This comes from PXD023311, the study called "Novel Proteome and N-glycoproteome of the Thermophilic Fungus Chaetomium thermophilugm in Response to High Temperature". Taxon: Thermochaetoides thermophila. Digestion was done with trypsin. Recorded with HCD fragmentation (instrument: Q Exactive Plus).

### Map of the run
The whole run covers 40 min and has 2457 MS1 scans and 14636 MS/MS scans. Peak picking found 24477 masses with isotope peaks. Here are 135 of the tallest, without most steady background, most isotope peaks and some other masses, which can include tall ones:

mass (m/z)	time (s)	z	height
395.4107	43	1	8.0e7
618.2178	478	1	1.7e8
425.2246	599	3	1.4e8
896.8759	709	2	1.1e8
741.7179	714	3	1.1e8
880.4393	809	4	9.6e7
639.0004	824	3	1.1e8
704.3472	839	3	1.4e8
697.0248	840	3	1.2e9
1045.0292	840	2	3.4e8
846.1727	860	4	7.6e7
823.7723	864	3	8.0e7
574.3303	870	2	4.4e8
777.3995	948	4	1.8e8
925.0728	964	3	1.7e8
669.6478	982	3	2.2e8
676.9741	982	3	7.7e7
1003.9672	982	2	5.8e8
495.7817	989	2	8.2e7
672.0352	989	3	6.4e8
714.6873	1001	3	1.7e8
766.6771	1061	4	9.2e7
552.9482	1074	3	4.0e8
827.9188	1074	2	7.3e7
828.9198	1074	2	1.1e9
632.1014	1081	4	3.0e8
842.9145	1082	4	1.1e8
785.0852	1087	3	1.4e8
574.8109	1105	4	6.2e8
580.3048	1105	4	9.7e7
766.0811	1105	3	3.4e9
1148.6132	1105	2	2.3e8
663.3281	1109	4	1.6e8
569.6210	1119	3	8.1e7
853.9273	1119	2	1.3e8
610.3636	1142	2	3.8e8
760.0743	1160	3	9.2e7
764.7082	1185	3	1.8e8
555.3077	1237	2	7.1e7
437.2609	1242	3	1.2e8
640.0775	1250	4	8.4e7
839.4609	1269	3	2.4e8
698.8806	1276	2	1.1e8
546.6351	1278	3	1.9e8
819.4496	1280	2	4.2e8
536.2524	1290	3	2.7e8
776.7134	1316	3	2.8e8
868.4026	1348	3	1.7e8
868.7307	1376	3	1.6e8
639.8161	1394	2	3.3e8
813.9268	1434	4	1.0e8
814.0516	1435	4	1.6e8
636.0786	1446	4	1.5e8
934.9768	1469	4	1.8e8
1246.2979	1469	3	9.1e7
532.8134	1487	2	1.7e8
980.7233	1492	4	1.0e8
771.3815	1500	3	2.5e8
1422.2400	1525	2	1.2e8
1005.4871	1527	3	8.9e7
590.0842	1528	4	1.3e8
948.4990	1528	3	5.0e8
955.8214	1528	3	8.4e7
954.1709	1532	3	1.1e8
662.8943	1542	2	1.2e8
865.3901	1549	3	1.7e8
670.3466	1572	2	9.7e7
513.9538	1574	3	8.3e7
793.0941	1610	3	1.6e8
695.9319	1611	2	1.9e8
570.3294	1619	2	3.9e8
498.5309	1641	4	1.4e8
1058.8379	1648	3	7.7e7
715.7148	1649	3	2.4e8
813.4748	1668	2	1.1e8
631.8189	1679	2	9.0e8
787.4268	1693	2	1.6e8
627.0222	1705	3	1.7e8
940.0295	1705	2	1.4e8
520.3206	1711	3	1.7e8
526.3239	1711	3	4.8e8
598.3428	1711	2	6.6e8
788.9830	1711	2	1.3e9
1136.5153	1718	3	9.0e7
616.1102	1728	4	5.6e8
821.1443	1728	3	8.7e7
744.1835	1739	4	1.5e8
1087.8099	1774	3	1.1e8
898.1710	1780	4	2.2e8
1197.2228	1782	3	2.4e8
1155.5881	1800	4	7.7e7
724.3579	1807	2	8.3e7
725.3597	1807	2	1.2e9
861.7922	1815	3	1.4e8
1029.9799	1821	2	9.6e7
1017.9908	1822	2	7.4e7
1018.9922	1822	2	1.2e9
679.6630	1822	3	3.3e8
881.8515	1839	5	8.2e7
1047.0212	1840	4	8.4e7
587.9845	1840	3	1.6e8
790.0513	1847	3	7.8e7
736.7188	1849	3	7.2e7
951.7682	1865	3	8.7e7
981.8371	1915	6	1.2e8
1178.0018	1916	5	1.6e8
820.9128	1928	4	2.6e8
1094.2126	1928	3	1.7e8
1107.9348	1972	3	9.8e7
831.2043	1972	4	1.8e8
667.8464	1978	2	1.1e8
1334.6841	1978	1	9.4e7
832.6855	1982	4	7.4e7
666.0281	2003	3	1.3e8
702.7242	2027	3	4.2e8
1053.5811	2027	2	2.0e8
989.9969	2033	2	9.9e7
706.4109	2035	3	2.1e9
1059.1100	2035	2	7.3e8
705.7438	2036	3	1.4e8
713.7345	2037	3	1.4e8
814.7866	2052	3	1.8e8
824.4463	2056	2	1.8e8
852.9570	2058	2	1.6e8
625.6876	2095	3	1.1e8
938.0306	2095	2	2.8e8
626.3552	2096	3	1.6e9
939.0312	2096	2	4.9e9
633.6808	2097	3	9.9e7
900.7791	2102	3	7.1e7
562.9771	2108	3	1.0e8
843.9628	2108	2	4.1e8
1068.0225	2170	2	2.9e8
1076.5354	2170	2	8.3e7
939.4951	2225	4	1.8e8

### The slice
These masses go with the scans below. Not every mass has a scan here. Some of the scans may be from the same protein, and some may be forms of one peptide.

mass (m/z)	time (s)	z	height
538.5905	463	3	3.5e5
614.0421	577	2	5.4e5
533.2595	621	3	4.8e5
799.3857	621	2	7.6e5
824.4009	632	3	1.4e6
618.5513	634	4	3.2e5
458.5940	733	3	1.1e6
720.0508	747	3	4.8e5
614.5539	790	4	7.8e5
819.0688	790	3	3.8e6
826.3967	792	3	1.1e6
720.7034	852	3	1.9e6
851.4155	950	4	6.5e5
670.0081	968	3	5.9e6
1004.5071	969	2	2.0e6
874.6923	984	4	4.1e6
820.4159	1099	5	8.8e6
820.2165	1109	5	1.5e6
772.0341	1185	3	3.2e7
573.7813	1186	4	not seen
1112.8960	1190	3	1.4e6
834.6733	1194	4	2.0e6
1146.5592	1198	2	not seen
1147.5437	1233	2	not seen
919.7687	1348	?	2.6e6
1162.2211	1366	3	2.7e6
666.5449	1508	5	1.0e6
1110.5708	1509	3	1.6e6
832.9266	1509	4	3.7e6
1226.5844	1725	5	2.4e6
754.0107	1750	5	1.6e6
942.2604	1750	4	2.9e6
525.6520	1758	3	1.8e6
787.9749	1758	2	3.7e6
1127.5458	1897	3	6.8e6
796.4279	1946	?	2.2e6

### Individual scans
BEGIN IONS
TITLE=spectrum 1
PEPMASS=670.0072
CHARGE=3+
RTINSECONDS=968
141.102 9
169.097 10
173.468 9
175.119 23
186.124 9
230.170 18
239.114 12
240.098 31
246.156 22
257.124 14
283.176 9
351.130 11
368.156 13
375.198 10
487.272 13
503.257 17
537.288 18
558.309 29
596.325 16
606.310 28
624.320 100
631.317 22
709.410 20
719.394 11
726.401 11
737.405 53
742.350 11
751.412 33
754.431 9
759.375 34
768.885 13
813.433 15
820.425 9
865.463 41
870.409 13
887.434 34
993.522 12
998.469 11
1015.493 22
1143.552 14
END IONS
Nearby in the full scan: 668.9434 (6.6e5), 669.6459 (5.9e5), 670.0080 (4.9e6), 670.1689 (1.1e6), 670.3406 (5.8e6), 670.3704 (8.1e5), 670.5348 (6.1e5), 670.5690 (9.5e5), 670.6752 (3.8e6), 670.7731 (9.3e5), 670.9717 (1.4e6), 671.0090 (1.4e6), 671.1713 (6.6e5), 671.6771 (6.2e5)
Ion assignments:
  624.320 b4
  737.405 b5
  865.463 b6
  887.434 y7
  759.375 y6
  606.310 b4-H2O
  175.119 y1
  246.156 y2
  631.317 y5
  1015.493 y8
  709.410 a5
  537.288 b3
  230.170 cleaved tag
  503.257 y4
  596.325 a4
  257.124 internal QQ
  1143.552 y9
  870.409 y7-NH3
  993.522 b7
  742.350 y6-NH3
  998.469 y8-NH3
  719.394 b5-H2O
  375.198 y3
Candidate peptides:
- (tmt)-SYGSLQQQQQQQEAR (99%)
Protein: Putative oxysterol binding protein (CTHT_0051110, G0SDA8, Chaetomium thermophilum)

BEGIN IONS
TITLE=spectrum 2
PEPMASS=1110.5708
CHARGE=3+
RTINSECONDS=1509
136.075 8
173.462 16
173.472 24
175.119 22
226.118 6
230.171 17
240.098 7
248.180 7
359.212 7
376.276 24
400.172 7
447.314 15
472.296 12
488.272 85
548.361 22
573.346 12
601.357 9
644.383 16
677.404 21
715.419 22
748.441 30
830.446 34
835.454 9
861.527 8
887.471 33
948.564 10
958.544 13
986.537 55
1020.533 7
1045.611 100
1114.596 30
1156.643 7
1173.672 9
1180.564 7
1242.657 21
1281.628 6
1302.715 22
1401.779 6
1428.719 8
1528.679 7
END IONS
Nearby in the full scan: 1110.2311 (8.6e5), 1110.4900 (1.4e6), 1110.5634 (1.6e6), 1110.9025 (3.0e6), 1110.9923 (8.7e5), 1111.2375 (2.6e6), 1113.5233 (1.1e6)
Ion assignments:
  1045.611 y8
  986.537 b8
  830.446 b6
  887.471 b7
  1114.596 b9
  748.441 y5
  376.276 y1
  548.361 y3
  715.419 b5
  1302.715 y10
  677.404 y4
  1242.657 b10
  230.171 cleaved tag
  644.383 b4
  447.314 y2
  958.544 a8
  472.296 b2
  573.346 b3
  948.564 y7
  1173.672 y9
  1428.719 b12
  861.527 y6
  1156.643 y9-NH3
  359.212 b1
  226.118 internal QP
  1401.779 y11
Candidate peptides:
- (tmt)-EITAADGVQQGENGQEAVEQPSLAETAK(tmt) with an M+1 precursor (70%)
- (tmt)-EITAADGVQQGEN(deam)GQEAVEQPSLAETAK(tmt) (25%)
Protein: Acetolactate synthase small subunit-like protein (CTHT_0008710, G0S046, Chaetomium thermophilum)

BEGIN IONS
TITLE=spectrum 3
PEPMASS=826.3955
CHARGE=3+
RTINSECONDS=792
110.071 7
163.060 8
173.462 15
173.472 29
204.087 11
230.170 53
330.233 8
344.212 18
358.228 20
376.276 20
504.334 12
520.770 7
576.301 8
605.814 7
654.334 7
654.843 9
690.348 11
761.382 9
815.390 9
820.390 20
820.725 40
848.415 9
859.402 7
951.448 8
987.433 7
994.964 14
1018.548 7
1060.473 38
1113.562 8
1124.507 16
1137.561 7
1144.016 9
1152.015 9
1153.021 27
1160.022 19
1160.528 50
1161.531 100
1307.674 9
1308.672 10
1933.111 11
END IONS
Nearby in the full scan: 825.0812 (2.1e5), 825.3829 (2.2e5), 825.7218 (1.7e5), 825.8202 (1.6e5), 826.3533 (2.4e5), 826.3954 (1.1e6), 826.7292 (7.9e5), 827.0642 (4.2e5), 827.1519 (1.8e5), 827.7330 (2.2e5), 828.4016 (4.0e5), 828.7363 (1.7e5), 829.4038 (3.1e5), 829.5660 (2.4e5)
Ion assignments:
  230.170 cleaved tag
  820.725 precursor-NH3 3+
  1060.473 y20 2+
  358.228 b1
  376.276 y1
  820.390 precursor-H2O 3+
  994.964 y19 2+
  504.334 y2
  690.348 b4
  815.390 y15 2+
  848.415 b6
  761.382 b5
  576.301 b3
  951.448 y18 2+
  330.233 a1
  1018.548 y8
Candidate peptides:
- (tmt)-QMSNASATSGGSESGGGQQQK(tmt), carrying a sodium ion in place of a proton (+21.982 Da) at an undetermined site (40%)
- something unlisted (60%)
Protein: Sec39 domain-containing protein (CTHT_0065010, G0SG47, Chaetomium thermophilum), if the peptide is right

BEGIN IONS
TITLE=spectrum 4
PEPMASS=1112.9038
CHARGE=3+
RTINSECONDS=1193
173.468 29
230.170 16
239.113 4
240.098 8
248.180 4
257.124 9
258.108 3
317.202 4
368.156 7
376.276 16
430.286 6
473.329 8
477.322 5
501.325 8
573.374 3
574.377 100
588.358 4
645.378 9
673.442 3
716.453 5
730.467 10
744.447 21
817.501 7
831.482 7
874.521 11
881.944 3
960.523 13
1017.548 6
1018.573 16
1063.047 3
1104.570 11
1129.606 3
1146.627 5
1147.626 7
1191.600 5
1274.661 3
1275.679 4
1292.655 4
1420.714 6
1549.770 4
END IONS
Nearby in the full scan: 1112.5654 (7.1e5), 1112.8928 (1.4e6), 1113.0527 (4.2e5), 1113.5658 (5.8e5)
Ion assignments:
  574.377 y3
  744.447 b6
  376.276 y1
  1018.573 y9
  230.170 cleaved tag
  960.523 b8
  874.521 y7
  1104.570 b10
  730.467 y5
  645.378 b5
  257.124 internal QQ
  473.329 a3
  501.325 b3
  1147.626 y10 isotope
  831.482 b7
  817.501 y6
  430.286 b2
  1420.714 b13
  1017.548 b9
  477.322 y2
  716.453 a6
  1191.600 b11
  1146.627 y10
  1292.655 b12
  588.358 b4
  317.202 b1
  673.442 y4
  1129.606 y10-NH3
Candidate peptides:
- (tmt)-SIASGVSEGSSTQQQQQQQQGSGSGVPTK(tmt) with an M+2 precursor (65%)
- (tmt)-SIASGVSEGSSTQQQQQQQQ(deam)GSGSGVPTK(tmt) with an M+1 precursor (15%)
- (tmt)-SIASGVSEGSSTQQQQQQQ(deam)QGSGSGVPTK(tmt) with an M+1 precursor (10%)
Protein: Uncharacterized protein (CTHT_0040450, G0S9Z6, Chaetomium thermophilum)

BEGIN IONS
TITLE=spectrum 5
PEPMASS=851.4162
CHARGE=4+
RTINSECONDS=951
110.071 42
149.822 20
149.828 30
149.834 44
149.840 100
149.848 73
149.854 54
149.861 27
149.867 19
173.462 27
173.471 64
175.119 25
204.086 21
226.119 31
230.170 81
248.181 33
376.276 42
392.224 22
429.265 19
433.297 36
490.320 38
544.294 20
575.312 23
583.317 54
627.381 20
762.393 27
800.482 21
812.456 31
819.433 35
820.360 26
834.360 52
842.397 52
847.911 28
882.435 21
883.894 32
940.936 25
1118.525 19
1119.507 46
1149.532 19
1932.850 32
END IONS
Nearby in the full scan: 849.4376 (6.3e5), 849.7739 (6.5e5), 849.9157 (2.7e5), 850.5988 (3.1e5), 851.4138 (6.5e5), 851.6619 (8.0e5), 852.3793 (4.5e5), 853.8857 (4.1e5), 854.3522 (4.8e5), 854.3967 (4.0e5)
Ion assignments:
  230.170 cleaved tag
  583.317 y9 2+
  834.360 b13 2+
  1119.507 b19 2+
  110.071 Imm-H
  376.276 y1
  433.297 y2
  883.894 b14 2+
  812.456 y5
  762.393 y13 2+
  627.381 y3
  544.294 b3
  429.265 b2
Candidate peptides:
- (tmt)-QADQEGEQGDQDHVIVSGDPNAAANH(cam)GK(tmt) (40%)
- something unlisted (60%)
Protein: Uncharacterized protein (CTHT_0069410, G0SHB3, Chaetomium thermophilum), if the peptide is right

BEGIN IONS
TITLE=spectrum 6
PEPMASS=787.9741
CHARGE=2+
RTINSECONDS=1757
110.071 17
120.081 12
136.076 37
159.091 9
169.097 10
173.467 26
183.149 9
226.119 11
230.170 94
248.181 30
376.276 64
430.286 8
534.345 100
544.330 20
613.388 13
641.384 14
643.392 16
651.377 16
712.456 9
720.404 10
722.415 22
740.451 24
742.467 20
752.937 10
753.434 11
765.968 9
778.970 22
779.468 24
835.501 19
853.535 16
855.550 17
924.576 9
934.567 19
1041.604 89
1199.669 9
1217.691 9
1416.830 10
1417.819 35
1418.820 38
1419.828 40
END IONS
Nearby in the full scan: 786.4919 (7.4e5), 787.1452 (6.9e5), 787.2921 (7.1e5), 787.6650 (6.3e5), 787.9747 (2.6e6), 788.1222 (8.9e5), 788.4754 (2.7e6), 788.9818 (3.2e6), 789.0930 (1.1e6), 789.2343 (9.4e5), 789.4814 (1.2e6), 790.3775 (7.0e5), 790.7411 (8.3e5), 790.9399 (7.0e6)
Ion assignments:
  534.345 y3
  230.170 cleaved tag
  1041.604 b8
  376.276 y1
  779.468 precursor-NH3 2+
  778.970 precursor-H2O 2+
  742.467 b5
  544.330 b3
  855.550 b6
  643.392 b4
  720.404 y5
  1199.669 b10
  430.286 b2
Candidate peptides:
- (tmt)-SLNVVLAN(deam)GTK(tmt) (99%)
Protein: Putative FAD binding protein (CTHT_0046740, G0S9Q6, Chaetomium thermophilum)

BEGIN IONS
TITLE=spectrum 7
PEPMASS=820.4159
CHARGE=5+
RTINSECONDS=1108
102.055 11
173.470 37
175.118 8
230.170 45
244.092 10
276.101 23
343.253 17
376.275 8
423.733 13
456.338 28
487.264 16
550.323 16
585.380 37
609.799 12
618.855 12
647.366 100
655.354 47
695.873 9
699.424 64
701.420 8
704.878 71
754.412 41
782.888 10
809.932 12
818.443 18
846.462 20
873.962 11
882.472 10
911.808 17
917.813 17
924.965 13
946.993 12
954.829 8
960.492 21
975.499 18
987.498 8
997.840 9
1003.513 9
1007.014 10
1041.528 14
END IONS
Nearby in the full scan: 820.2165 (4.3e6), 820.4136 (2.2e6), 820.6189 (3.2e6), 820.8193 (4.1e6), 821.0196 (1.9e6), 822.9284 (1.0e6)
Ion assignments:
  647.366 y11 2+
  704.878 y12 2+
  699.424 b4
  655.354 y7
  230.170 cleaved tag
  754.412 y13 2+
  585.380 b3
  456.338 b2
  960.492 y22 3+
  846.462 b5
  975.499 b6
  818.443 y14 2+
  343.253 b1
  487.264 y5
  550.323 y9 2+
  1041.528 y24 3+
  809.932 y14-NH3 2+
  618.855 y10 2+
  946.993 y16 2+
  102.055 Imm-E
  873.962 y15-NH3 2+
  244.092 internal EN
  882.472 y15 2+
  695.873 y12-H2O 2+
  1003.513 y23 3+
  175.118 y1
Candidate peptides:
- (tmt)-LLENM(ox)ENEEENK(tmt)EQEQQVN(deam)GHSK(tmt)PAPAGSR with an M+1 precursor (75%)
- (tmt)-LLENM(ox)ENEEEN(deam)K(tmt)EQEQQVN(deam)GHSK(tmt)PAPAGSR (10%)
- something unlisted (15%)
Protein: Coatomer subunit beta (CTHT_0034860, G0S6G7, Chaetomium thermophilum)

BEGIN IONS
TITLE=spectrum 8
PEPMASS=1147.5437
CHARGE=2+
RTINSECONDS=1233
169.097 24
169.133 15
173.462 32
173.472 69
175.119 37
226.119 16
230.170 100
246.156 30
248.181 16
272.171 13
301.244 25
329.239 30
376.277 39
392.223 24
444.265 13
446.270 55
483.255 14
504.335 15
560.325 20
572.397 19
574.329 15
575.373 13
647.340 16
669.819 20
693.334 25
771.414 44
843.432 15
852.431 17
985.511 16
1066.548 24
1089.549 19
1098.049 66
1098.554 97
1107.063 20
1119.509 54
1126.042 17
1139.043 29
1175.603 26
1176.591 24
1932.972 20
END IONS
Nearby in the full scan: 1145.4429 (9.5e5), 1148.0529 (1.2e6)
Ion assignments:
  230.170 cleaved tag
  1119.509 y10
  175.119 y1
  329.239 b1
  246.156 y2
  693.334 y6
  301.244 a1
  444.265 b2
Candidate peptides:
- (tmt)-VN(deam)QSTGQTQPAEEFGNEAR with an M+1 precursor (45%)
- (tmt)-VN(deam)QSTGQTQ(deam)PAEEFGNEAR (15%)
- (tmt)-VN(deam)QSTGQ(deam)TQPAEEFGNEAR (10%)
- (tmt)-VN(deam)Q(deam)STGQTQPAEEFGNEAR (10%)
- something unlisted (20%)
Protein: Probable endonuclease LCL3 (CTHT_0013430, G0S1F7, Chaetomium thermophilum)

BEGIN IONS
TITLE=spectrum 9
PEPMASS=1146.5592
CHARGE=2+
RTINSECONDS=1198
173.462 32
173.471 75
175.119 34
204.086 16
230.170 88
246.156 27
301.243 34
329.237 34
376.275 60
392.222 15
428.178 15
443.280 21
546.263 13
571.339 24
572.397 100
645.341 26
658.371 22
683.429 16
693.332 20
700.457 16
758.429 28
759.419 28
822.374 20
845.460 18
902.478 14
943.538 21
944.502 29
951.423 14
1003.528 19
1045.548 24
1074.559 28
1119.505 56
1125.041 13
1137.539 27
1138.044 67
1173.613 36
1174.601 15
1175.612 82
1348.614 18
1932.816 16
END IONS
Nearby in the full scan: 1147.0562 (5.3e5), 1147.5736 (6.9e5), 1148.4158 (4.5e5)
Ion assignments:
  230.170 cleaved tag
  1138.044 precursor-NH3 2+
  1119.505 y10
  1173.613 b9
  329.237 b1
  175.119 y1
  301.243 a1
  944.502 b7
  759.419 b5
  246.156 y2
  1045.548 b8
  571.339 b3
  658.371 b4
  443.280 b2
  693.332 y6
  822.374 y7
  1348.614 y12
  951.423 y8
  546.263 y5
Candidate peptides:
- (tmt)-VNQSTGQTQPAEEFGNEAR (99%)
Protein: Probable endonuclease LCL3 (CTHT_0013430, G0S1F7, Chaetomium thermophilum)

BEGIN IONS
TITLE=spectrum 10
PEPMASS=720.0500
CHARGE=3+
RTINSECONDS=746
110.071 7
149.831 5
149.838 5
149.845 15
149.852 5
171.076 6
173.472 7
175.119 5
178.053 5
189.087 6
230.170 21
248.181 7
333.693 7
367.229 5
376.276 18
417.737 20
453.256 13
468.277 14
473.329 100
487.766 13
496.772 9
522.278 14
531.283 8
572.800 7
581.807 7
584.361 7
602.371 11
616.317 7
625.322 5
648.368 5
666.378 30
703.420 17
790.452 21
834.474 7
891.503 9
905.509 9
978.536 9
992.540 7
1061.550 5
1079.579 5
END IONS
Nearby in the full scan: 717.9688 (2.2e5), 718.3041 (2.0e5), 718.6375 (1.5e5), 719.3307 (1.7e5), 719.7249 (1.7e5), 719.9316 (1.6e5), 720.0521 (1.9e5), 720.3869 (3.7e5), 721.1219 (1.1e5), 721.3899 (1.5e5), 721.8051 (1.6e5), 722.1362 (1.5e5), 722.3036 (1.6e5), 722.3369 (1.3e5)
Ion assignments:
  473.329 y2
  666.378 b4
  790.452 y5
  230.170 cleaved tag
  417.737 b6 2+
  376.276 y1
  703.420 y4
  468.277 b2
  487.766 b8-H2O 2+
  453.256 b7 2+
  602.371 y3
  978.536 y7
  905.509 b7
  891.503 y6
  496.772 b8 2+
  531.283 b9-H2O 2+
  110.071 Imm-H
  581.807 b10-H2O 2+
  584.361 y3-H2O
  333.693 b4 2+
  992.540 b8
  834.474 b6
  189.087 internal ST
  171.076 internal ST-H2O
  625.322 b11-H2O 2+
  1079.579 b9
  367.229 b1
  648.368 b4-H2O
  1061.550 b9-H2O
Candidate peptides:
- (tmt)-HTPTPAASSTSTSTEPK(tmt) (99%)
Protein: MoaB/Mog domain-containing protein (CTHT_0034580, G0S6E0, Chaetomium thermophilum)

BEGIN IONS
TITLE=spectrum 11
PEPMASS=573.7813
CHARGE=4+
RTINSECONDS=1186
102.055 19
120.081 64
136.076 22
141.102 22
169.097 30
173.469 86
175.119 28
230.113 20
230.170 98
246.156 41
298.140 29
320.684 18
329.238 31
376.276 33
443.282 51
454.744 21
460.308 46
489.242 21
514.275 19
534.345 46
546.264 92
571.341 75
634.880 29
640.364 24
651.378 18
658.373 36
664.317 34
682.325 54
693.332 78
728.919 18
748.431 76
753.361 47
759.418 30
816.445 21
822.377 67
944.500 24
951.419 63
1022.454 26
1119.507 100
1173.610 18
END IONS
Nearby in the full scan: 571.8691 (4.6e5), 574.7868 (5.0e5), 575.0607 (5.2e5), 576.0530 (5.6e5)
Same neutral mass as scan 9, at another charge and at about the same time. Shared peaks include scan 9's b9, y1, y2, y5, y6, y7, y8 and y10.
Ion assignments:
  1119.507 y10
  230.170 cleaved tag
  546.264 y5
  693.332 y6
  571.341 b3
  822.377 y7
  120.081 Imm-F
  951.419 y8
  443.282 b2
  246.156 y2
  658.373 b4
  329.238 b1
  169.097 internal PA
  759.418 b5
  298.140 internal PAE
  175.119 y1
  1022.454 y9
  944.500 b7
  640.364 b4-H2O
  141.102 internal PA-CO
  489.242 y4
  816.445 b6
  230.113 internal QT
  102.055 Imm-E
  1173.610 b9
Candidate peptides:
- (tmt)-VNQSTGQTQPAEEFGNEAR (99%)
Protein: Probable endonuclease LCL3 (CTHT_0013430, G0S1F7, Chaetomium thermophilum)

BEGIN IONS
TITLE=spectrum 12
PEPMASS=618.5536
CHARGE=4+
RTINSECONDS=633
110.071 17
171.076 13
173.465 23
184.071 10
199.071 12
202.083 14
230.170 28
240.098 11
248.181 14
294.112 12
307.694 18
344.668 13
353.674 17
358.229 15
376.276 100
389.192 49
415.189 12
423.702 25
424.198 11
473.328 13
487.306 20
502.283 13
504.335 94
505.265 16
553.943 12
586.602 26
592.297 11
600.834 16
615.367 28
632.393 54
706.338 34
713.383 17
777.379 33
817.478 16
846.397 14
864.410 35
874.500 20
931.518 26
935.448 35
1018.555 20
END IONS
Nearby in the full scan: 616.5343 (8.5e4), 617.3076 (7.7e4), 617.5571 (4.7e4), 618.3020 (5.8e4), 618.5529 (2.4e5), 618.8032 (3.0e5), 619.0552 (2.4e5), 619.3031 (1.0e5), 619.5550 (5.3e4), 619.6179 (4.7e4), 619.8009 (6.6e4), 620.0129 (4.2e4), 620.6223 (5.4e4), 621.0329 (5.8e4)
Ion assignments:
  376.276 y1
  504.335 y2
  632.393 y3
  864.410 b6
  935.448 b7
  706.338 b4
  777.379 b5
  230.170 cleaved tag
  615.367 y3-NH3
  931.518 y7
  874.500 y6
  487.306 y2-NH3
  1018.555 y8
  713.383 b5-CH4SO
  817.478 y5
  505.265 b2
  358.229 b1
  202.083 internal SN
  846.397 b6-H2O
  592.297 b3
  184.071 internal SN-H2O
Candidate peptides:
- (tmt)-QM(ox)SNASATSGGSESGGGQQQK(tmt) (99%)
Protein: Sec39 domain-containing protein (CTHT_0065010, G0SG47, Chaetomium thermophilum)

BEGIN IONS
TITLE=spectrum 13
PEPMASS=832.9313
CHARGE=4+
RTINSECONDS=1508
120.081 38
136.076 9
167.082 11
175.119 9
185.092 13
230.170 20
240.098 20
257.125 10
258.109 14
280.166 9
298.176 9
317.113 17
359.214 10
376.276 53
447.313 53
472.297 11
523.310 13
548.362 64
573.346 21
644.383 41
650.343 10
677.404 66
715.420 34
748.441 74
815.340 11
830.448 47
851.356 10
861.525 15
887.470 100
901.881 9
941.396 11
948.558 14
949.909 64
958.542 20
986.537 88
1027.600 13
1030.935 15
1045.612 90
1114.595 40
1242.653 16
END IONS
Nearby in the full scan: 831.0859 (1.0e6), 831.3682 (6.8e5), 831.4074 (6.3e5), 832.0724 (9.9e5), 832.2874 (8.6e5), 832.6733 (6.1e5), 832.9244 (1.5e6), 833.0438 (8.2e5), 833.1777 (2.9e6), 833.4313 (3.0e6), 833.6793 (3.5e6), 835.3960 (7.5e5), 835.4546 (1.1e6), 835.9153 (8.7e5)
Ion assignments:
  887.470 b7
  1045.612 y8
  986.537 b8
  748.441 y5
  677.404 y4
  548.362 y3
  447.313 y2
  376.276 y1
  830.448 b6
  644.383 b4
  1114.595 b9
  715.420 b5
  573.346 b3
  958.542 a8
  240.098 internal QE-H2O
  230.170 cleaved tag
  1242.653 b10
  861.525 y6
  948.558 y7
  258.109 internal QE
  523.310 y8 2+
  185.092 internal PS
  1027.600 y8-H2O
  167.082 internal PS-H2O
  472.297 b2
  257.125 internal QQ
  359.214 b1
  298.176 internal PSL
  280.166 internal PSL-H2O
Candidate peptides:
- (tmt)-EITAADGVQQGENGQEAVEQPSLAETAK(tmt) (99%)
Protein: Acetolactate synthase small subunit-like protein (CTHT_0008710, G0S046, Chaetomium thermophilum)

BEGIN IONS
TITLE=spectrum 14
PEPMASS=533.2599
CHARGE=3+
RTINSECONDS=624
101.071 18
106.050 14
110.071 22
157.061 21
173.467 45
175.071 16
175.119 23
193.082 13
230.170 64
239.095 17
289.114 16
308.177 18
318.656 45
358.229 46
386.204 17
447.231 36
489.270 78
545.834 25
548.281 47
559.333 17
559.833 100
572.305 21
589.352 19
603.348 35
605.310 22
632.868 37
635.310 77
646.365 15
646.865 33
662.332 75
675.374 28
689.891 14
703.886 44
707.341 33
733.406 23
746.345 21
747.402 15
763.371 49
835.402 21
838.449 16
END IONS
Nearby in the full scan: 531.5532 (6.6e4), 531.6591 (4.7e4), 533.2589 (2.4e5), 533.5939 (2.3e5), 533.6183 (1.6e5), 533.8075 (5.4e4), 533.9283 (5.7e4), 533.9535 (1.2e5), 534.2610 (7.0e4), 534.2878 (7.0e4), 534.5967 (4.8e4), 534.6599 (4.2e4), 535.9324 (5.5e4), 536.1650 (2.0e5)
Ion assignments:
  489.270 b2
  635.310 y7
  230.170 cleaved tag
  763.371 y8
  548.281 y6
  358.229 b1
  447.231 y5
  707.341 b4
  175.119 y1
  572.305 b3-CH4SO
  746.345 y8-NH3
  835.402 b5
  101.071 Imm-Q
Candidate peptides:
- (tmt)-QMM(ox)AQQSTGSGAR (98%)
Protein: Uncharacterized protein (CTHT_0052210, G0SDL5, Chaetomium thermophilum)

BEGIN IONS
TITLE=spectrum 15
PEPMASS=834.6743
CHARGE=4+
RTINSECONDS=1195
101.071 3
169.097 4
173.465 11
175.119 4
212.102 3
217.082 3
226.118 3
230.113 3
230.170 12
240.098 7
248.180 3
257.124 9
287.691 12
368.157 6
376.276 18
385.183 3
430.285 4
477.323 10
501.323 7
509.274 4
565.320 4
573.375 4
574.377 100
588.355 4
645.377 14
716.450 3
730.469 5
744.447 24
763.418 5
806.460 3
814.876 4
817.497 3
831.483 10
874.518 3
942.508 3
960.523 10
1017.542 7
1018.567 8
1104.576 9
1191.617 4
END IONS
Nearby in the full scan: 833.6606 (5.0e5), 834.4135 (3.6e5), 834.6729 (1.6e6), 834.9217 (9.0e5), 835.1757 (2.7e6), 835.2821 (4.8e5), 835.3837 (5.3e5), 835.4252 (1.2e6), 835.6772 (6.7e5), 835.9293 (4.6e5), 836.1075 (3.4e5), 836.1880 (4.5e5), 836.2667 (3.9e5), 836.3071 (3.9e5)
Ion assignments:
  574.377 y3
  744.447 b6
  376.276 y1
  645.377 b5
  230.170 cleaved tag
  287.691 y3 2+
  831.483 b7
  960.523 b8
  477.323 y2
  1104.576 b10
  257.124 internal QQ
  1018.567 y9
  501.323 b3
  1017.542 b9
  730.469 y5
  1191.617 b11
  430.285 b2
  588.355 b4
  212.102 internal TQ-H2O
  101.071 Imm-Q
  874.518 y7
  385.183 internal QQQ
  716.450 a6
  817.497 y6
  230.113 internal TQ
  217.082 internal SE
  942.508 b8-H2O
Candidate peptides:
- (tmt)-SIASGVSEGSSTQQQQQQQQGSGSGVPTK(tmt) with an M+1 precursor (30%)
- (tmt)-SIASGVSEGSSTQQ(deam)QQQQQQGSGSGVPTK(tmt) (10%)
- (tmt)-SIASGVSEGSSTQQQ(deam)QQQQQGSGSGVPTK(tmt) (10%)
- (tmt)-SIASGVSEGSSTQQQQ(deam)QQQQGSGSGVPTK(tmt) (10%)
- something unlisted (40%)
Protein: Uncharacterized protein (CTHT_0040450, G0S9Z6, Chaetomium thermophilum), if the peptide is right

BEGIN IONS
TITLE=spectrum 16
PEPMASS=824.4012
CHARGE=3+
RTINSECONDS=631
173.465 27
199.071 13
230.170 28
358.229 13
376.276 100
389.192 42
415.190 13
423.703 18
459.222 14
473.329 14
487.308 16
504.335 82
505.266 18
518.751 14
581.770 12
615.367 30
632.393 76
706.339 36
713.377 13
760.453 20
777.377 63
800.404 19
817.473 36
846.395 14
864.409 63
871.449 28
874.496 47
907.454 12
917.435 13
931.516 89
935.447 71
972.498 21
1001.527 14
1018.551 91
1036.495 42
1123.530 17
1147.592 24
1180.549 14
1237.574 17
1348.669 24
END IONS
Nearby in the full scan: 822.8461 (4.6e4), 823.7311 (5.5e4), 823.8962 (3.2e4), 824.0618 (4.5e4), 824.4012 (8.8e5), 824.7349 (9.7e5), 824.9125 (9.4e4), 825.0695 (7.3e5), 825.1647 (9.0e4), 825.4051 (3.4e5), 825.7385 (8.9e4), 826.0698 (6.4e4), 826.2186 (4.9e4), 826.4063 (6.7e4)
Same neutral mass as scan 12, in a different charge state and at about the same time. Recurring here: scan 12's b7, y1, y2, y3, y5, y6, y7 and y8.
Ion assignments:
  376.276 y1
  1018.551 y8
  931.516 y7
  504.335 y2
  632.393 y3
  935.447 b7
  777.377 b5
  864.409 b6
  874.496 y6
  1036.495 b8
  817.473 y5
  706.339 b4
  615.367 y3-NH3
  871.449 b7-CH4SO
  230.170 cleaved tag
  1147.592 y9
  1348.669 y12
  972.498 b8-CH4SO
  760.453 y4
  505.266 b2
  1123.530 b9
  1237.574 b11
  487.308 y2-NH3
  1180.549 b10
  1001.527 y8-NH3
  846.395 b6-H2O
  358.229 b1
  713.377 b5-CH4SO
  917.435 b7-H2O
  907.454 a7
Candidate peptides:
- (tmt)-QM(ox)SNASATSGGSESGGGQQQK(tmt) (99%)
Protein: Sec39 domain-containing protein (CTHT_0065010, G0SG47, Chaetomium thermophilum)

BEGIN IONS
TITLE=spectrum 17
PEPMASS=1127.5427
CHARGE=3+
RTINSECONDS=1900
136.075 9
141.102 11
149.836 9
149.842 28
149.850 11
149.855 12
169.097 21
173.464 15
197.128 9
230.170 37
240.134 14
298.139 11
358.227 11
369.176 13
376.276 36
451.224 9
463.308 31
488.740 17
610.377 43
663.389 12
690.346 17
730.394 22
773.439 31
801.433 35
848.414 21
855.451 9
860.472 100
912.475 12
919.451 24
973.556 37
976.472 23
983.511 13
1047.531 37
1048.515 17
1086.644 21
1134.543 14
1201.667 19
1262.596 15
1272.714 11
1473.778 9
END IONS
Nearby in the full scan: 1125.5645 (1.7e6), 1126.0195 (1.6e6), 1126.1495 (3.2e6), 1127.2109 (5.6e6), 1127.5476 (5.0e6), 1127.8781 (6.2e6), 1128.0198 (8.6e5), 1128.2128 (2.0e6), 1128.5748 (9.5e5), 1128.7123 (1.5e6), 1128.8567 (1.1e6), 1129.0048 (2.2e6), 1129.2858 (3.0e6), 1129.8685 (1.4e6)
Ion assignments:
  860.472 y5
  610.377 y3
  230.170 cleaved tag
  973.556 y6
  376.276 y1
  773.439 y4
  463.308 y2
  919.451 b8
  976.472 b9
  848.414 b7
  1086.644 y7
  1201.667 y8
  690.346 b5
  1262.596 b13
  1134.543 b11
  983.511 b10-CH4SO
  912.475 b9-CH4SO
  358.227 b1
  1272.714 y9
  855.451 b8-CH4SO
  136.075 Imm-Y
  1473.778 y11
Candidate peptides:
- (tmt)-QM(ox)GGAGTAGASGASADADGQSNADLISYFSK(tmt) with an M+1 precursor (95%)
Protein: Nucleoporin NUP49 (NUP49, G0S4X2, Chaetomium thermophilum)

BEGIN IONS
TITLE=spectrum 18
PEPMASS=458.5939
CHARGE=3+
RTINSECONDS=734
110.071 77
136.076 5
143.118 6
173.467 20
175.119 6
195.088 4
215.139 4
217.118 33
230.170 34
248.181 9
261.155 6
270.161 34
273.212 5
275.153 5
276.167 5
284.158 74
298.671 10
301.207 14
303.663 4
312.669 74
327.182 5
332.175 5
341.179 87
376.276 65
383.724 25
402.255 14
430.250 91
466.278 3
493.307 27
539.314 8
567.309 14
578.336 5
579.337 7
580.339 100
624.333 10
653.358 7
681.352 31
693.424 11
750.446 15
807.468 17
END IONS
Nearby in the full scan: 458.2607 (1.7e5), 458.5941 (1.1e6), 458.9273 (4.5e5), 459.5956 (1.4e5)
Ion assignments:
  580.339 b4
  110.071 Imm-H
  376.276 y1
  230.170 cleaved tag
  301.207 b1
  273.212 a1
Candidate peptides:
- (tmt)-AAAHTMADK(tmt) (55%)
- something unlisted (45%)
Protein: Tubulin-tyrosine ligase-like protein (CTHT_0049290, G0SB88, Chaetomium thermophilum), if the peptide is right

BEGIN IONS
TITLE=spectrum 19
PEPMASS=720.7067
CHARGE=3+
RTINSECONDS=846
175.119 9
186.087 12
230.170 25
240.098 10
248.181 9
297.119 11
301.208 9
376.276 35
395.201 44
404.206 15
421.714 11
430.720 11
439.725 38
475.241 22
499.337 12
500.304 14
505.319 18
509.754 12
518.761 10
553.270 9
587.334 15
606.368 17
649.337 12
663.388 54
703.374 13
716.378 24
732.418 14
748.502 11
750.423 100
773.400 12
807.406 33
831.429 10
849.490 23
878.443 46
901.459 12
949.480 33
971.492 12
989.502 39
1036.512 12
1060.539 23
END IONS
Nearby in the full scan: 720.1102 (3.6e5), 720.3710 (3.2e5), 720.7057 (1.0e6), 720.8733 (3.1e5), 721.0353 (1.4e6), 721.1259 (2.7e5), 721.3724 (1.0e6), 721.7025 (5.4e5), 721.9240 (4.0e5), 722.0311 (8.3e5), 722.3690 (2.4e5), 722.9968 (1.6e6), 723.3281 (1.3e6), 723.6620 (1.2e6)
Ion assignments:
  750.423 y5
  663.388 y4
  878.443 b8
  376.276 y1
  949.480 b9
  807.406 b7
  230.170 cleaved tag
  849.490 y6
  505.319 y2
  606.368 y3
  1036.512 b10
  649.337 b5
  301.208 b1
Candidate peptides:
- (tmt)-ASSSSTGAASSSTVSGTEK(tmt) (99%)
Protein: Ribosome biogenesis protein SLX9 (CTHT_0055990, G0SC55, Chaetomium thermophilum)

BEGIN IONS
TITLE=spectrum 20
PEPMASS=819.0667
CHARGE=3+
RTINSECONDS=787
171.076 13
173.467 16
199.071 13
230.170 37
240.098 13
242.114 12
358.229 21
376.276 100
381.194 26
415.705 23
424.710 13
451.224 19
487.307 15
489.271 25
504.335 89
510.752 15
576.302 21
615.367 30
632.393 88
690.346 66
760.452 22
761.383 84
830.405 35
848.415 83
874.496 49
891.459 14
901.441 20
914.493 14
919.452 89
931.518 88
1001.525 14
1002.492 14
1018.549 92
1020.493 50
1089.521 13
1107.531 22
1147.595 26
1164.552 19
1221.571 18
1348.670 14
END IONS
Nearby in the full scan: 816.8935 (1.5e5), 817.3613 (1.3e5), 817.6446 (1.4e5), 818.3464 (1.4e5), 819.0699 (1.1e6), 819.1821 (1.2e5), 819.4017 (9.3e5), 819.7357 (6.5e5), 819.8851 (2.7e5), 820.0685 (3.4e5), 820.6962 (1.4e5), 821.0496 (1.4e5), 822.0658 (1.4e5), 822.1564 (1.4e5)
Relative to scan 16, this peptide measures about 16.00 Da lighter. Recurring here: scan 16's y2, y3, y4, y6, y7, y8, y9 and y12. Moved by the same mass: that scan's b2 to 489.271, b4 to 690.346, b5 to 761.383, b6 to 848.415, b7 to 919.452.
Ion assignments:
  376.276 y1
  1018.549 y8
  504.335 y2
  919.452 b7
  632.393 y3
  931.518 y7
  761.383 b5
  848.415 b6
  690.346 b4
  1020.493 b8
  874.496 y6
  230.170 cleaved tag
  830.405 b6-H2O
  615.367 y3-NH3
  1147.595 y9
  489.271 b2
  760.452 y4
  1107.531 b9
  358.229 b1
  576.302 b3
  901.441 b7-H2O
  1164.552 b10
  1221.571 b11
  487.307 y2-NH3
  1001.525 y8-NH3
  914.493 y7-NH3
  1348.670 y12
  891.459 a7
  1002.492 b8-H2O
  1089.521 b9-H2O
Candidate peptides:
- (tmt)-QMSNASATSGGSESGGGQQQK(tmt) (99%)
Protein: Sec39 domain-containing protein (CTHT_0065010, G0SG47, Chaetomium thermophilum)

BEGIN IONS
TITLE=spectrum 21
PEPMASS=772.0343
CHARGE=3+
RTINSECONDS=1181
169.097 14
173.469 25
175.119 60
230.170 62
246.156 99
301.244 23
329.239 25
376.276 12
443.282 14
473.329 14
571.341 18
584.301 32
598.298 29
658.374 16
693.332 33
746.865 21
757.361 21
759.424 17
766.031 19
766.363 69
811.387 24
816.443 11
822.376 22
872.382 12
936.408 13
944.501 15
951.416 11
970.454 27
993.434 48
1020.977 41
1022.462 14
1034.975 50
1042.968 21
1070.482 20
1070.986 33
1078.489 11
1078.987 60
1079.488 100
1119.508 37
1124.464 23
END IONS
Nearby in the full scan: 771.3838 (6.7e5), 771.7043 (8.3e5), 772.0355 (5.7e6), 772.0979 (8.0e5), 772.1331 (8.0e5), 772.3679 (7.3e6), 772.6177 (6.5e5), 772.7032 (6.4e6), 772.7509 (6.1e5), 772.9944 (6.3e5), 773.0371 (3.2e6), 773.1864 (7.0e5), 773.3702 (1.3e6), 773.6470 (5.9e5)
Ion assignments: none made
Candidate peptides: no confident match

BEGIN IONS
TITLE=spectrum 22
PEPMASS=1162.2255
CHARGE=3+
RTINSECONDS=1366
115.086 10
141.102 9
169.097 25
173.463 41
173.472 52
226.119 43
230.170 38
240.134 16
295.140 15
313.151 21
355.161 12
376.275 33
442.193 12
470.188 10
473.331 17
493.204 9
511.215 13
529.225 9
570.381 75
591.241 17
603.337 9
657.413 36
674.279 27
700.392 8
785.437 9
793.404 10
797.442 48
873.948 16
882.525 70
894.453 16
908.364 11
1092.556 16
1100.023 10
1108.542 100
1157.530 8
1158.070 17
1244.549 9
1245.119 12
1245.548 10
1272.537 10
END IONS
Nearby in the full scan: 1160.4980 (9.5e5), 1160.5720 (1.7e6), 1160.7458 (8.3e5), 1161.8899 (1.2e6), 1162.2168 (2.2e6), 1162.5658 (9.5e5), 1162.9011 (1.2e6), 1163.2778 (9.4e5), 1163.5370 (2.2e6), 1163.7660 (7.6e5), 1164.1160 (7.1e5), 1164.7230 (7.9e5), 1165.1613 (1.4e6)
Ion assignments:
  797.442 y7
  230.170 cleaved tag
  1092.556 b8
  894.453 b6
  793.404 b5
  603.337 y5
  700.392 y6
Candidate peptides:
- (tmt)-TNSFNTPTPN(deam)GAEPTTN(deam)GAAADEVVPPPPPHR (35%)
- (tmt)-TNSFNTPTPN(deam)GAEPTTNGAAADEVVPPPPPHR with an M+1 precursor (5%)
- something unlisted (60%)
Protein: J domain-containing protein (CTHT_0070140, G0SHI5, Chaetomium thermophilum), if the peptide is right

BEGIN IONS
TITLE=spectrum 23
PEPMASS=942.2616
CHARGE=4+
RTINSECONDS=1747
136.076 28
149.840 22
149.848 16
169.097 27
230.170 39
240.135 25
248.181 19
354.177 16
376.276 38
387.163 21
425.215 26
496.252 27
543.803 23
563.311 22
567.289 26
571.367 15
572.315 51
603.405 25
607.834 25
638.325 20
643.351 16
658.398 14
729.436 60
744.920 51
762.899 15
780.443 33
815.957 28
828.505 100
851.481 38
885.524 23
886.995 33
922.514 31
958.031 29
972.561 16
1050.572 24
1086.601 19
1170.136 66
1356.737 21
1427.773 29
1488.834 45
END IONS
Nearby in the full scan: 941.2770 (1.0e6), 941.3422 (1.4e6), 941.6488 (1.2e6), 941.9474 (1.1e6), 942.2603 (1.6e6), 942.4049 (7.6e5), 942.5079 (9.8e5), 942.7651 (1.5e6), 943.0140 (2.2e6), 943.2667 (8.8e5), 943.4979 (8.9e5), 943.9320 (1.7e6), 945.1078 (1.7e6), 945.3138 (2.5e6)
Ion assignments:
  828.505 b6
  1170.136 y21 2+
  729.436 b5
  744.920 y9 2+
  1488.834 y9
  230.170 cleaved tag
  851.481 y12 2+
  376.276 y1
  780.443 y10 2+
  886.995 y13 2+
  922.514 y14 2+
  1427.773 b15
  958.031 y15 2+
  815.957 y11 2+
  169.097 internal AP
  425.215 internal PAAGGA
  240.135 internal AAP
  1050.572 y18 2+
  885.524 b7
  1356.737 b14
  1086.601 b10
  972.561 b8
  354.177 internal PAAGG
  571.367 b3
  658.398 b4
Candidate peptides:
- (tmt)-DLLSAVGSGGGAAAAPAAGGAAAAAAAPAEEAK(tmt)EEK(tmt) (99%)
Protein: Large ribosomal subunit protein P1 (CTHT_0063710, G0SEG9, Chaetomium thermophilum)

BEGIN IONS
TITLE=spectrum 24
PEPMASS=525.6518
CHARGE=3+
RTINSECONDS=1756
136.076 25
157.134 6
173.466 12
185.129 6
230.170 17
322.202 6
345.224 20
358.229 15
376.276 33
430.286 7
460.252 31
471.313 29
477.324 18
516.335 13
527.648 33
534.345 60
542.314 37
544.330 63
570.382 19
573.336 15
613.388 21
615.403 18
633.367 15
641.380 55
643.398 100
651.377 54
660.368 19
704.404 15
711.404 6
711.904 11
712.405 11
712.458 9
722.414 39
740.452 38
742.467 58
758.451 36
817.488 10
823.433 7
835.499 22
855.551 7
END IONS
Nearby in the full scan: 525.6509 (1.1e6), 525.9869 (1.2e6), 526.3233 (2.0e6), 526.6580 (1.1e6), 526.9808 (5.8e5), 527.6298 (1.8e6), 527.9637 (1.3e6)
Same neutral mass as scan 6, in a different charge state and at about the same time. Recurring here: scan 6's b2, b3, b4, b5, b6, y1 and y3.
Ion assignments:
  643.398 b4
  544.330 b3
  534.345 y3
  742.467 b5
  376.276 y1
  615.403 a4
  477.324 y2
  230.170 cleaved tag
  573.336 y9 2+
  516.335 a3
  430.286 b2
  855.551 b6
Candidate peptides:
- (tmt)-SLNVVLAN(deam)GTK(tmt) (95%)
Protein: Putative FAD binding protein (CTHT_0046740, G0S9Q6, Chaetomium thermophilum)

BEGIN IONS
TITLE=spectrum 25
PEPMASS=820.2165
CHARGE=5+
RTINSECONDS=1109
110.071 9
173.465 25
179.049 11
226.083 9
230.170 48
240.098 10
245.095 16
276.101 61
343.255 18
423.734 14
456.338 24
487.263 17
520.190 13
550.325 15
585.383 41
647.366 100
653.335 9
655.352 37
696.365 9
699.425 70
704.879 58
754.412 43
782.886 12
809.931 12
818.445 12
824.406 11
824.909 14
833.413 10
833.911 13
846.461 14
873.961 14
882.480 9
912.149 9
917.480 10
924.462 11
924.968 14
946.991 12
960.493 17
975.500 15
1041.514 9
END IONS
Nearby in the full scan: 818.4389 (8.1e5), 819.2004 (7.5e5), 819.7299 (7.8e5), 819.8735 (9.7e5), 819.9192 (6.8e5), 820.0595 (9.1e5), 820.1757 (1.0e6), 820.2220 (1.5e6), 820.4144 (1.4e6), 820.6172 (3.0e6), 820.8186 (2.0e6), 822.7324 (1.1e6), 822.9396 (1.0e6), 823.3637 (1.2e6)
Ion assignments:
  647.366 y11 2+
  699.425 b4
  704.879 y12 2+
  230.170 cleaved tag
  754.412 y13 2+
  585.383 b3
  655.352 y7
  456.338 b2
  343.255 b1
  960.493 y22 3+
  487.263 y5
  550.325 y9 2+
  975.500 b6
  846.461 b5
  873.961 y15-NH3 2+
  809.931 y14-NH3 2+
  946.991 y16 2+
  818.445 y14 2+
  917.480 y21 3+
  110.071 Imm-H
  696.365 y12-NH3 2+
  882.480 y15 2+
  1041.514 y24 3+
Candidate peptides:
- (tmt)-LLENM(ox)ENEEENK(tmt)EQEQQVN(deam)GHSK(tmt)PAPAGSR (95%)
Protein: Coatomer subunit beta (CTHT_0034860, G0S6G7, Chaetomium thermophilum)

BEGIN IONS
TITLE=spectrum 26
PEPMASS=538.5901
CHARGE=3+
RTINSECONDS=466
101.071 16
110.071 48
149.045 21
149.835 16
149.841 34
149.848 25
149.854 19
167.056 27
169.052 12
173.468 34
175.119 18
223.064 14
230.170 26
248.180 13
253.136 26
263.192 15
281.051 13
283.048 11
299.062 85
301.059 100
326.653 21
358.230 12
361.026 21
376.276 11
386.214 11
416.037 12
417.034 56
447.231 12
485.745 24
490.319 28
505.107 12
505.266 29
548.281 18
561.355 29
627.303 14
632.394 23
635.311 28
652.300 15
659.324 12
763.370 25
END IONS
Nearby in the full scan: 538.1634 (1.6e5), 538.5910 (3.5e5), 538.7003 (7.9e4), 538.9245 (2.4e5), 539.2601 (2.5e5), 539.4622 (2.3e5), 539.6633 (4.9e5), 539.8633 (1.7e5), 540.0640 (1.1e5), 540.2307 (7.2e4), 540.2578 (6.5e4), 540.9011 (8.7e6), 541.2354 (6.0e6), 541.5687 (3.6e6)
Compared with scan 14, this peptide measures about 15.99 Da heavier. Recurring here: scan 14's b1, y1, y5, y6, y7 and y8. Moved by the same mass: scan 14's b2 to 505.266.
Ion assignments:
  505.266 b2
  635.311 y7
  230.170 cleaved tag
  763.370 y8
  548.281 y6
  175.119 y1
  101.071 Imm-Q
  652.300 b3
  358.230 b1
  447.231 y5
Candidate peptides:
- (tmt)-QM(ox)M(ox)AQQSTGSGAR (99%)
Protein: Uncharacterized protein (CTHT_0052210, G0SDL5, Chaetomium thermophilum)

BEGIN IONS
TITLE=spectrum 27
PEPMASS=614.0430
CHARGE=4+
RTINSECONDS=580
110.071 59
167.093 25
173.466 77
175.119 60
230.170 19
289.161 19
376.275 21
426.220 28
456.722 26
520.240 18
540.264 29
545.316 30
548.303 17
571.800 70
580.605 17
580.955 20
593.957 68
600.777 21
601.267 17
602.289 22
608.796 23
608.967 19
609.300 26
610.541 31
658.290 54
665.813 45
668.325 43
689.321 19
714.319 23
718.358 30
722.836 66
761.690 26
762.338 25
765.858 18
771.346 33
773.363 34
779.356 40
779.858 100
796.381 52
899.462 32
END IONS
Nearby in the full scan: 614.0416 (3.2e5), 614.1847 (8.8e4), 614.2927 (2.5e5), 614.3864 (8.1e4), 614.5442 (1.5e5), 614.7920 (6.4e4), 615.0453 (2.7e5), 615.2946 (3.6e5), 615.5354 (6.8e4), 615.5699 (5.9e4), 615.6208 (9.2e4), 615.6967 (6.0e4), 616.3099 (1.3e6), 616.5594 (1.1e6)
Ion assignments:
  779.858 b12 2+
  722.836 b11 2+
  175.119 y1
  110.071 Imm-H
  796.381 y6
  665.813 b10 2+
  668.325 y5
  779.356 y6-NH3
  771.346 b12-NH3 2+
  545.316 b3
  540.264 y4
  426.220 y3
  609.300 b9 2+ isotope
  714.319 b11-NH3 2+
  608.796 b9 2+
  289.161 y2
  230.170 cleaved tag
Candidate peptides:
- (tmt)-SLDGDRN(deam)NNNNNVQQNHNR (35%)
- (tmt)-SLDGDRNNN(deam)NNNVQQNHNR (25%)
- (tmt)-SLDGDRNN(deam)NNNNVQQNHNR (25%)
- (tmt)-SLDGDRNNNN(deam)NNVQQNHNR (10%)
Protein: J domain-containing protein (CTHT_0070140, G0SHI5, Chaetomium thermophilum)

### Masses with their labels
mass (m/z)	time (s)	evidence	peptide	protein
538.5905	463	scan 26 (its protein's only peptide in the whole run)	(tmt)-QM(ox)M(ox)AQQSTGSGAR	Uncharacterized protein (G0SDL5) (rests on one peptide)
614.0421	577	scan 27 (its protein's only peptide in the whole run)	(tmt)-SLDGDRN(deam)NNNNNVQQNHNR (site uncertain)	J domain-containing protein (G0SHI5) (rests on one peptide)
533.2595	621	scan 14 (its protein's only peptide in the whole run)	(tmt)-QMM(ox)AQQSTGSGAR	Uncharacterized protein (G0SDL5) (rests on one peptide)
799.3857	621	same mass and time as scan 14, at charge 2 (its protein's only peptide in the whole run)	(tmt)-QMM(ox)AQQSTGSGAR	Uncharacterized protein (G0SDL5) (rests on one peptide)
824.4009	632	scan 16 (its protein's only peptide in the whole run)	(tmt)-QM(ox)SNASATSGGSESGGGQQQK(tmt)	Sec39 domain-containing protein (G0SG47) (rests on one peptide)
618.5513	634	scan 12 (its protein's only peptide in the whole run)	(tmt)-QM(ox)SNASATSGGSESGGGQQQK(tmt)	Sec39 domain-containing protein (G0SG47) (rests on one peptide)
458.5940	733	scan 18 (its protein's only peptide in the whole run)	(tmt)-AAAHTMADK(tmt) (uncertain)	Tubulin-tyrosine ligase-like protein (G0SB88), if the peptide is right (rests on one peptide)
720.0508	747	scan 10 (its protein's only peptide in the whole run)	(tmt)-HTPTPAASSTSTSTEPK(tmt)	MoaB/Mog domain-containing protein (G0S6E0) (rests on one peptide)
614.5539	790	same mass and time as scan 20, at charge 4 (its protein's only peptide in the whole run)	(tmt)-QMSNASATSGGSESGGGQQQK(tmt)	Sec39 domain-containing protein (G0SG47) (rests on one peptide)
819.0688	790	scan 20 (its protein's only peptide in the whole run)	(tmt)-QMSNASATSGGSESGGGQQQK(tmt)	Sec39 domain-containing protein (G0SG47) (rests on one peptide)
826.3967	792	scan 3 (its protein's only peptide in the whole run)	(tmt)-QMSNASATSGGSESGGGQQQK(tmt) and a sodium ion in place of a proton (+21.982 Da), position not fixed by the fragments (only a guess)	Sec39 domain-containing protein (G0SG47), if the peptide is right (rests on one peptide)
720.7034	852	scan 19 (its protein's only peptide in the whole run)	(tmt)-ASSSSTGAASSSTVSGTEK(tmt)	Ribosome biogenesis protein SLX9 (G0SC55) (rests on one peptide)
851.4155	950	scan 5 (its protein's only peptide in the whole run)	(tmt)-QADQEGEQGDQDHVIVSGDPNAAANH(cam)GK(tmt) (only a guess)	Uncharacterized protein (G0SHB3), if the peptide is right (rests on one peptide)
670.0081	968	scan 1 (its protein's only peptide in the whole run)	(tmt)-SYGSLQQQQQQQEAR	Putative oxysterol binding protein (G0SDA8) (rests on one peptide)
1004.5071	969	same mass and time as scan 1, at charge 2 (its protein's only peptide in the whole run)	(tmt)-SYGSLQQQQQQQEAR	Putative oxysterol binding protein (G0SDA8) (rests on one peptide)
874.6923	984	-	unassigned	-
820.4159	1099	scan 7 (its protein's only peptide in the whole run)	(tmt)-LLENM(ox)ENEEENK(tmt)EQEQQVN(deam)GHSK(tmt)PAPAGSR with an M+1 precursor (modification uncertain)	Coatomer subunit beta (G0S6G7) (rests on one peptide)
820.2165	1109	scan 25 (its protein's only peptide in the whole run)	(tmt)-LLENM(ox)ENEEENK(tmt)EQEQQVN(deam)GHSK(tmt)PAPAGSR	Coatomer subunit beta (G0S6G7) (rests on one peptide)
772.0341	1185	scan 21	unassigned	-
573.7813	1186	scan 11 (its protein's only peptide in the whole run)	(tmt)-VNQSTGQTQPAEEFGNEAR	Probable endonuclease LCL3 (G0S1F7) (rests on one peptide)
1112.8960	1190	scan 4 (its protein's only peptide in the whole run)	(tmt)-SIASGVSEGSSTQQQQQQQQGSGSGVPTK(tmt) with an M+2 precursor (uncertain)	Uncharacterized protein (G0S9Z6) (rests on one peptide)
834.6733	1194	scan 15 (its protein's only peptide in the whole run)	(tmt)-SIASGVSEGSSTQQQQQQQQGSGSGVPTK(tmt) with an M+1 precursor (only a guess)	Uncharacterized protein (G0S9Z6), if the peptide is right (rests on one peptide)
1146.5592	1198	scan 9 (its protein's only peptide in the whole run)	(tmt)-VNQSTGQTQPAEEFGNEAR	Probable endonuclease LCL3 (G0S1F7) (rests on one peptide)
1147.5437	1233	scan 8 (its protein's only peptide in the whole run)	(tmt)-VN(deam)QSTGQTQPAEEFGNEAR with an M+1 precursor (modification uncertain)	Probable endonuclease LCL3 (G0S1F7) (rests on one peptide)
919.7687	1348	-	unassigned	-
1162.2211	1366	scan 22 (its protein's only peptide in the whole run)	(tmt)-TNSFNTPTPN(deam)GAEPTTN(deam)GAAADEVVPPPPPHR (only a guess)	J domain-containing protein (G0SHI5), if the peptide is right (rests on one peptide)
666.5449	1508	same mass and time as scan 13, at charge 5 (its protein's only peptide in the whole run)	(tmt)-EITAADGVQQGENGQEAVEQPSLAETAK(tmt)	Acetolactate synthase small subunit-like protein (G0S046) (rests on one peptide)
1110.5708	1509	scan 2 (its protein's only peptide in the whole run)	(tmt)-EITAADGVQQGENGQEAVEQPSLAETAK(tmt) with an M+1 precursor (uncertain)	Acetolactate synthase small subunit-like protein (G0S046) (rests on one peptide)
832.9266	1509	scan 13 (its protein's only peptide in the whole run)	(tmt)-EITAADGVQQGENGQEAVEQPSLAETAK(tmt)	Acetolactate synthase small subunit-like protein (G0S046) (rests on one peptide)
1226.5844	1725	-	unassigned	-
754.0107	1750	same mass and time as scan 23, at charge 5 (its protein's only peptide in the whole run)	(tmt)-DLLSAVGSGGGAAAAPAAGGAAAAAAAPAEEAK(tmt)EEK(tmt)	Large ribosomal subunit protein P1 (G0SEG9) (rests on one peptide)
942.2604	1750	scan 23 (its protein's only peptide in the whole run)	(tmt)-DLLSAVGSGGGAAAAPAAGGAAAAAAAPAEEAK(tmt)EEK(tmt)	Large ribosomal subunit protein P1 (G0SEG9) (rests on one peptide)
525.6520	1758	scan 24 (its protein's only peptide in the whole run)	(tmt)-SLNVVLAN(deam)GTK(tmt)	Putative FAD binding protein (G0S9Q6) (rests on one peptide)
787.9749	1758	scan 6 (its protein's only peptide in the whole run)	(tmt)-SLNVVLAN(deam)GTK(tmt)	Putative FAD binding protein (G0S9Q6) (rests on one peptide)
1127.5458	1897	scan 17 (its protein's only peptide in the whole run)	(tmt)-QM(ox)GGAGTAGASGASADADGQSNADLISYFSK(tmt) with an M+1 precursor	NUP49 (rests on one peptide)
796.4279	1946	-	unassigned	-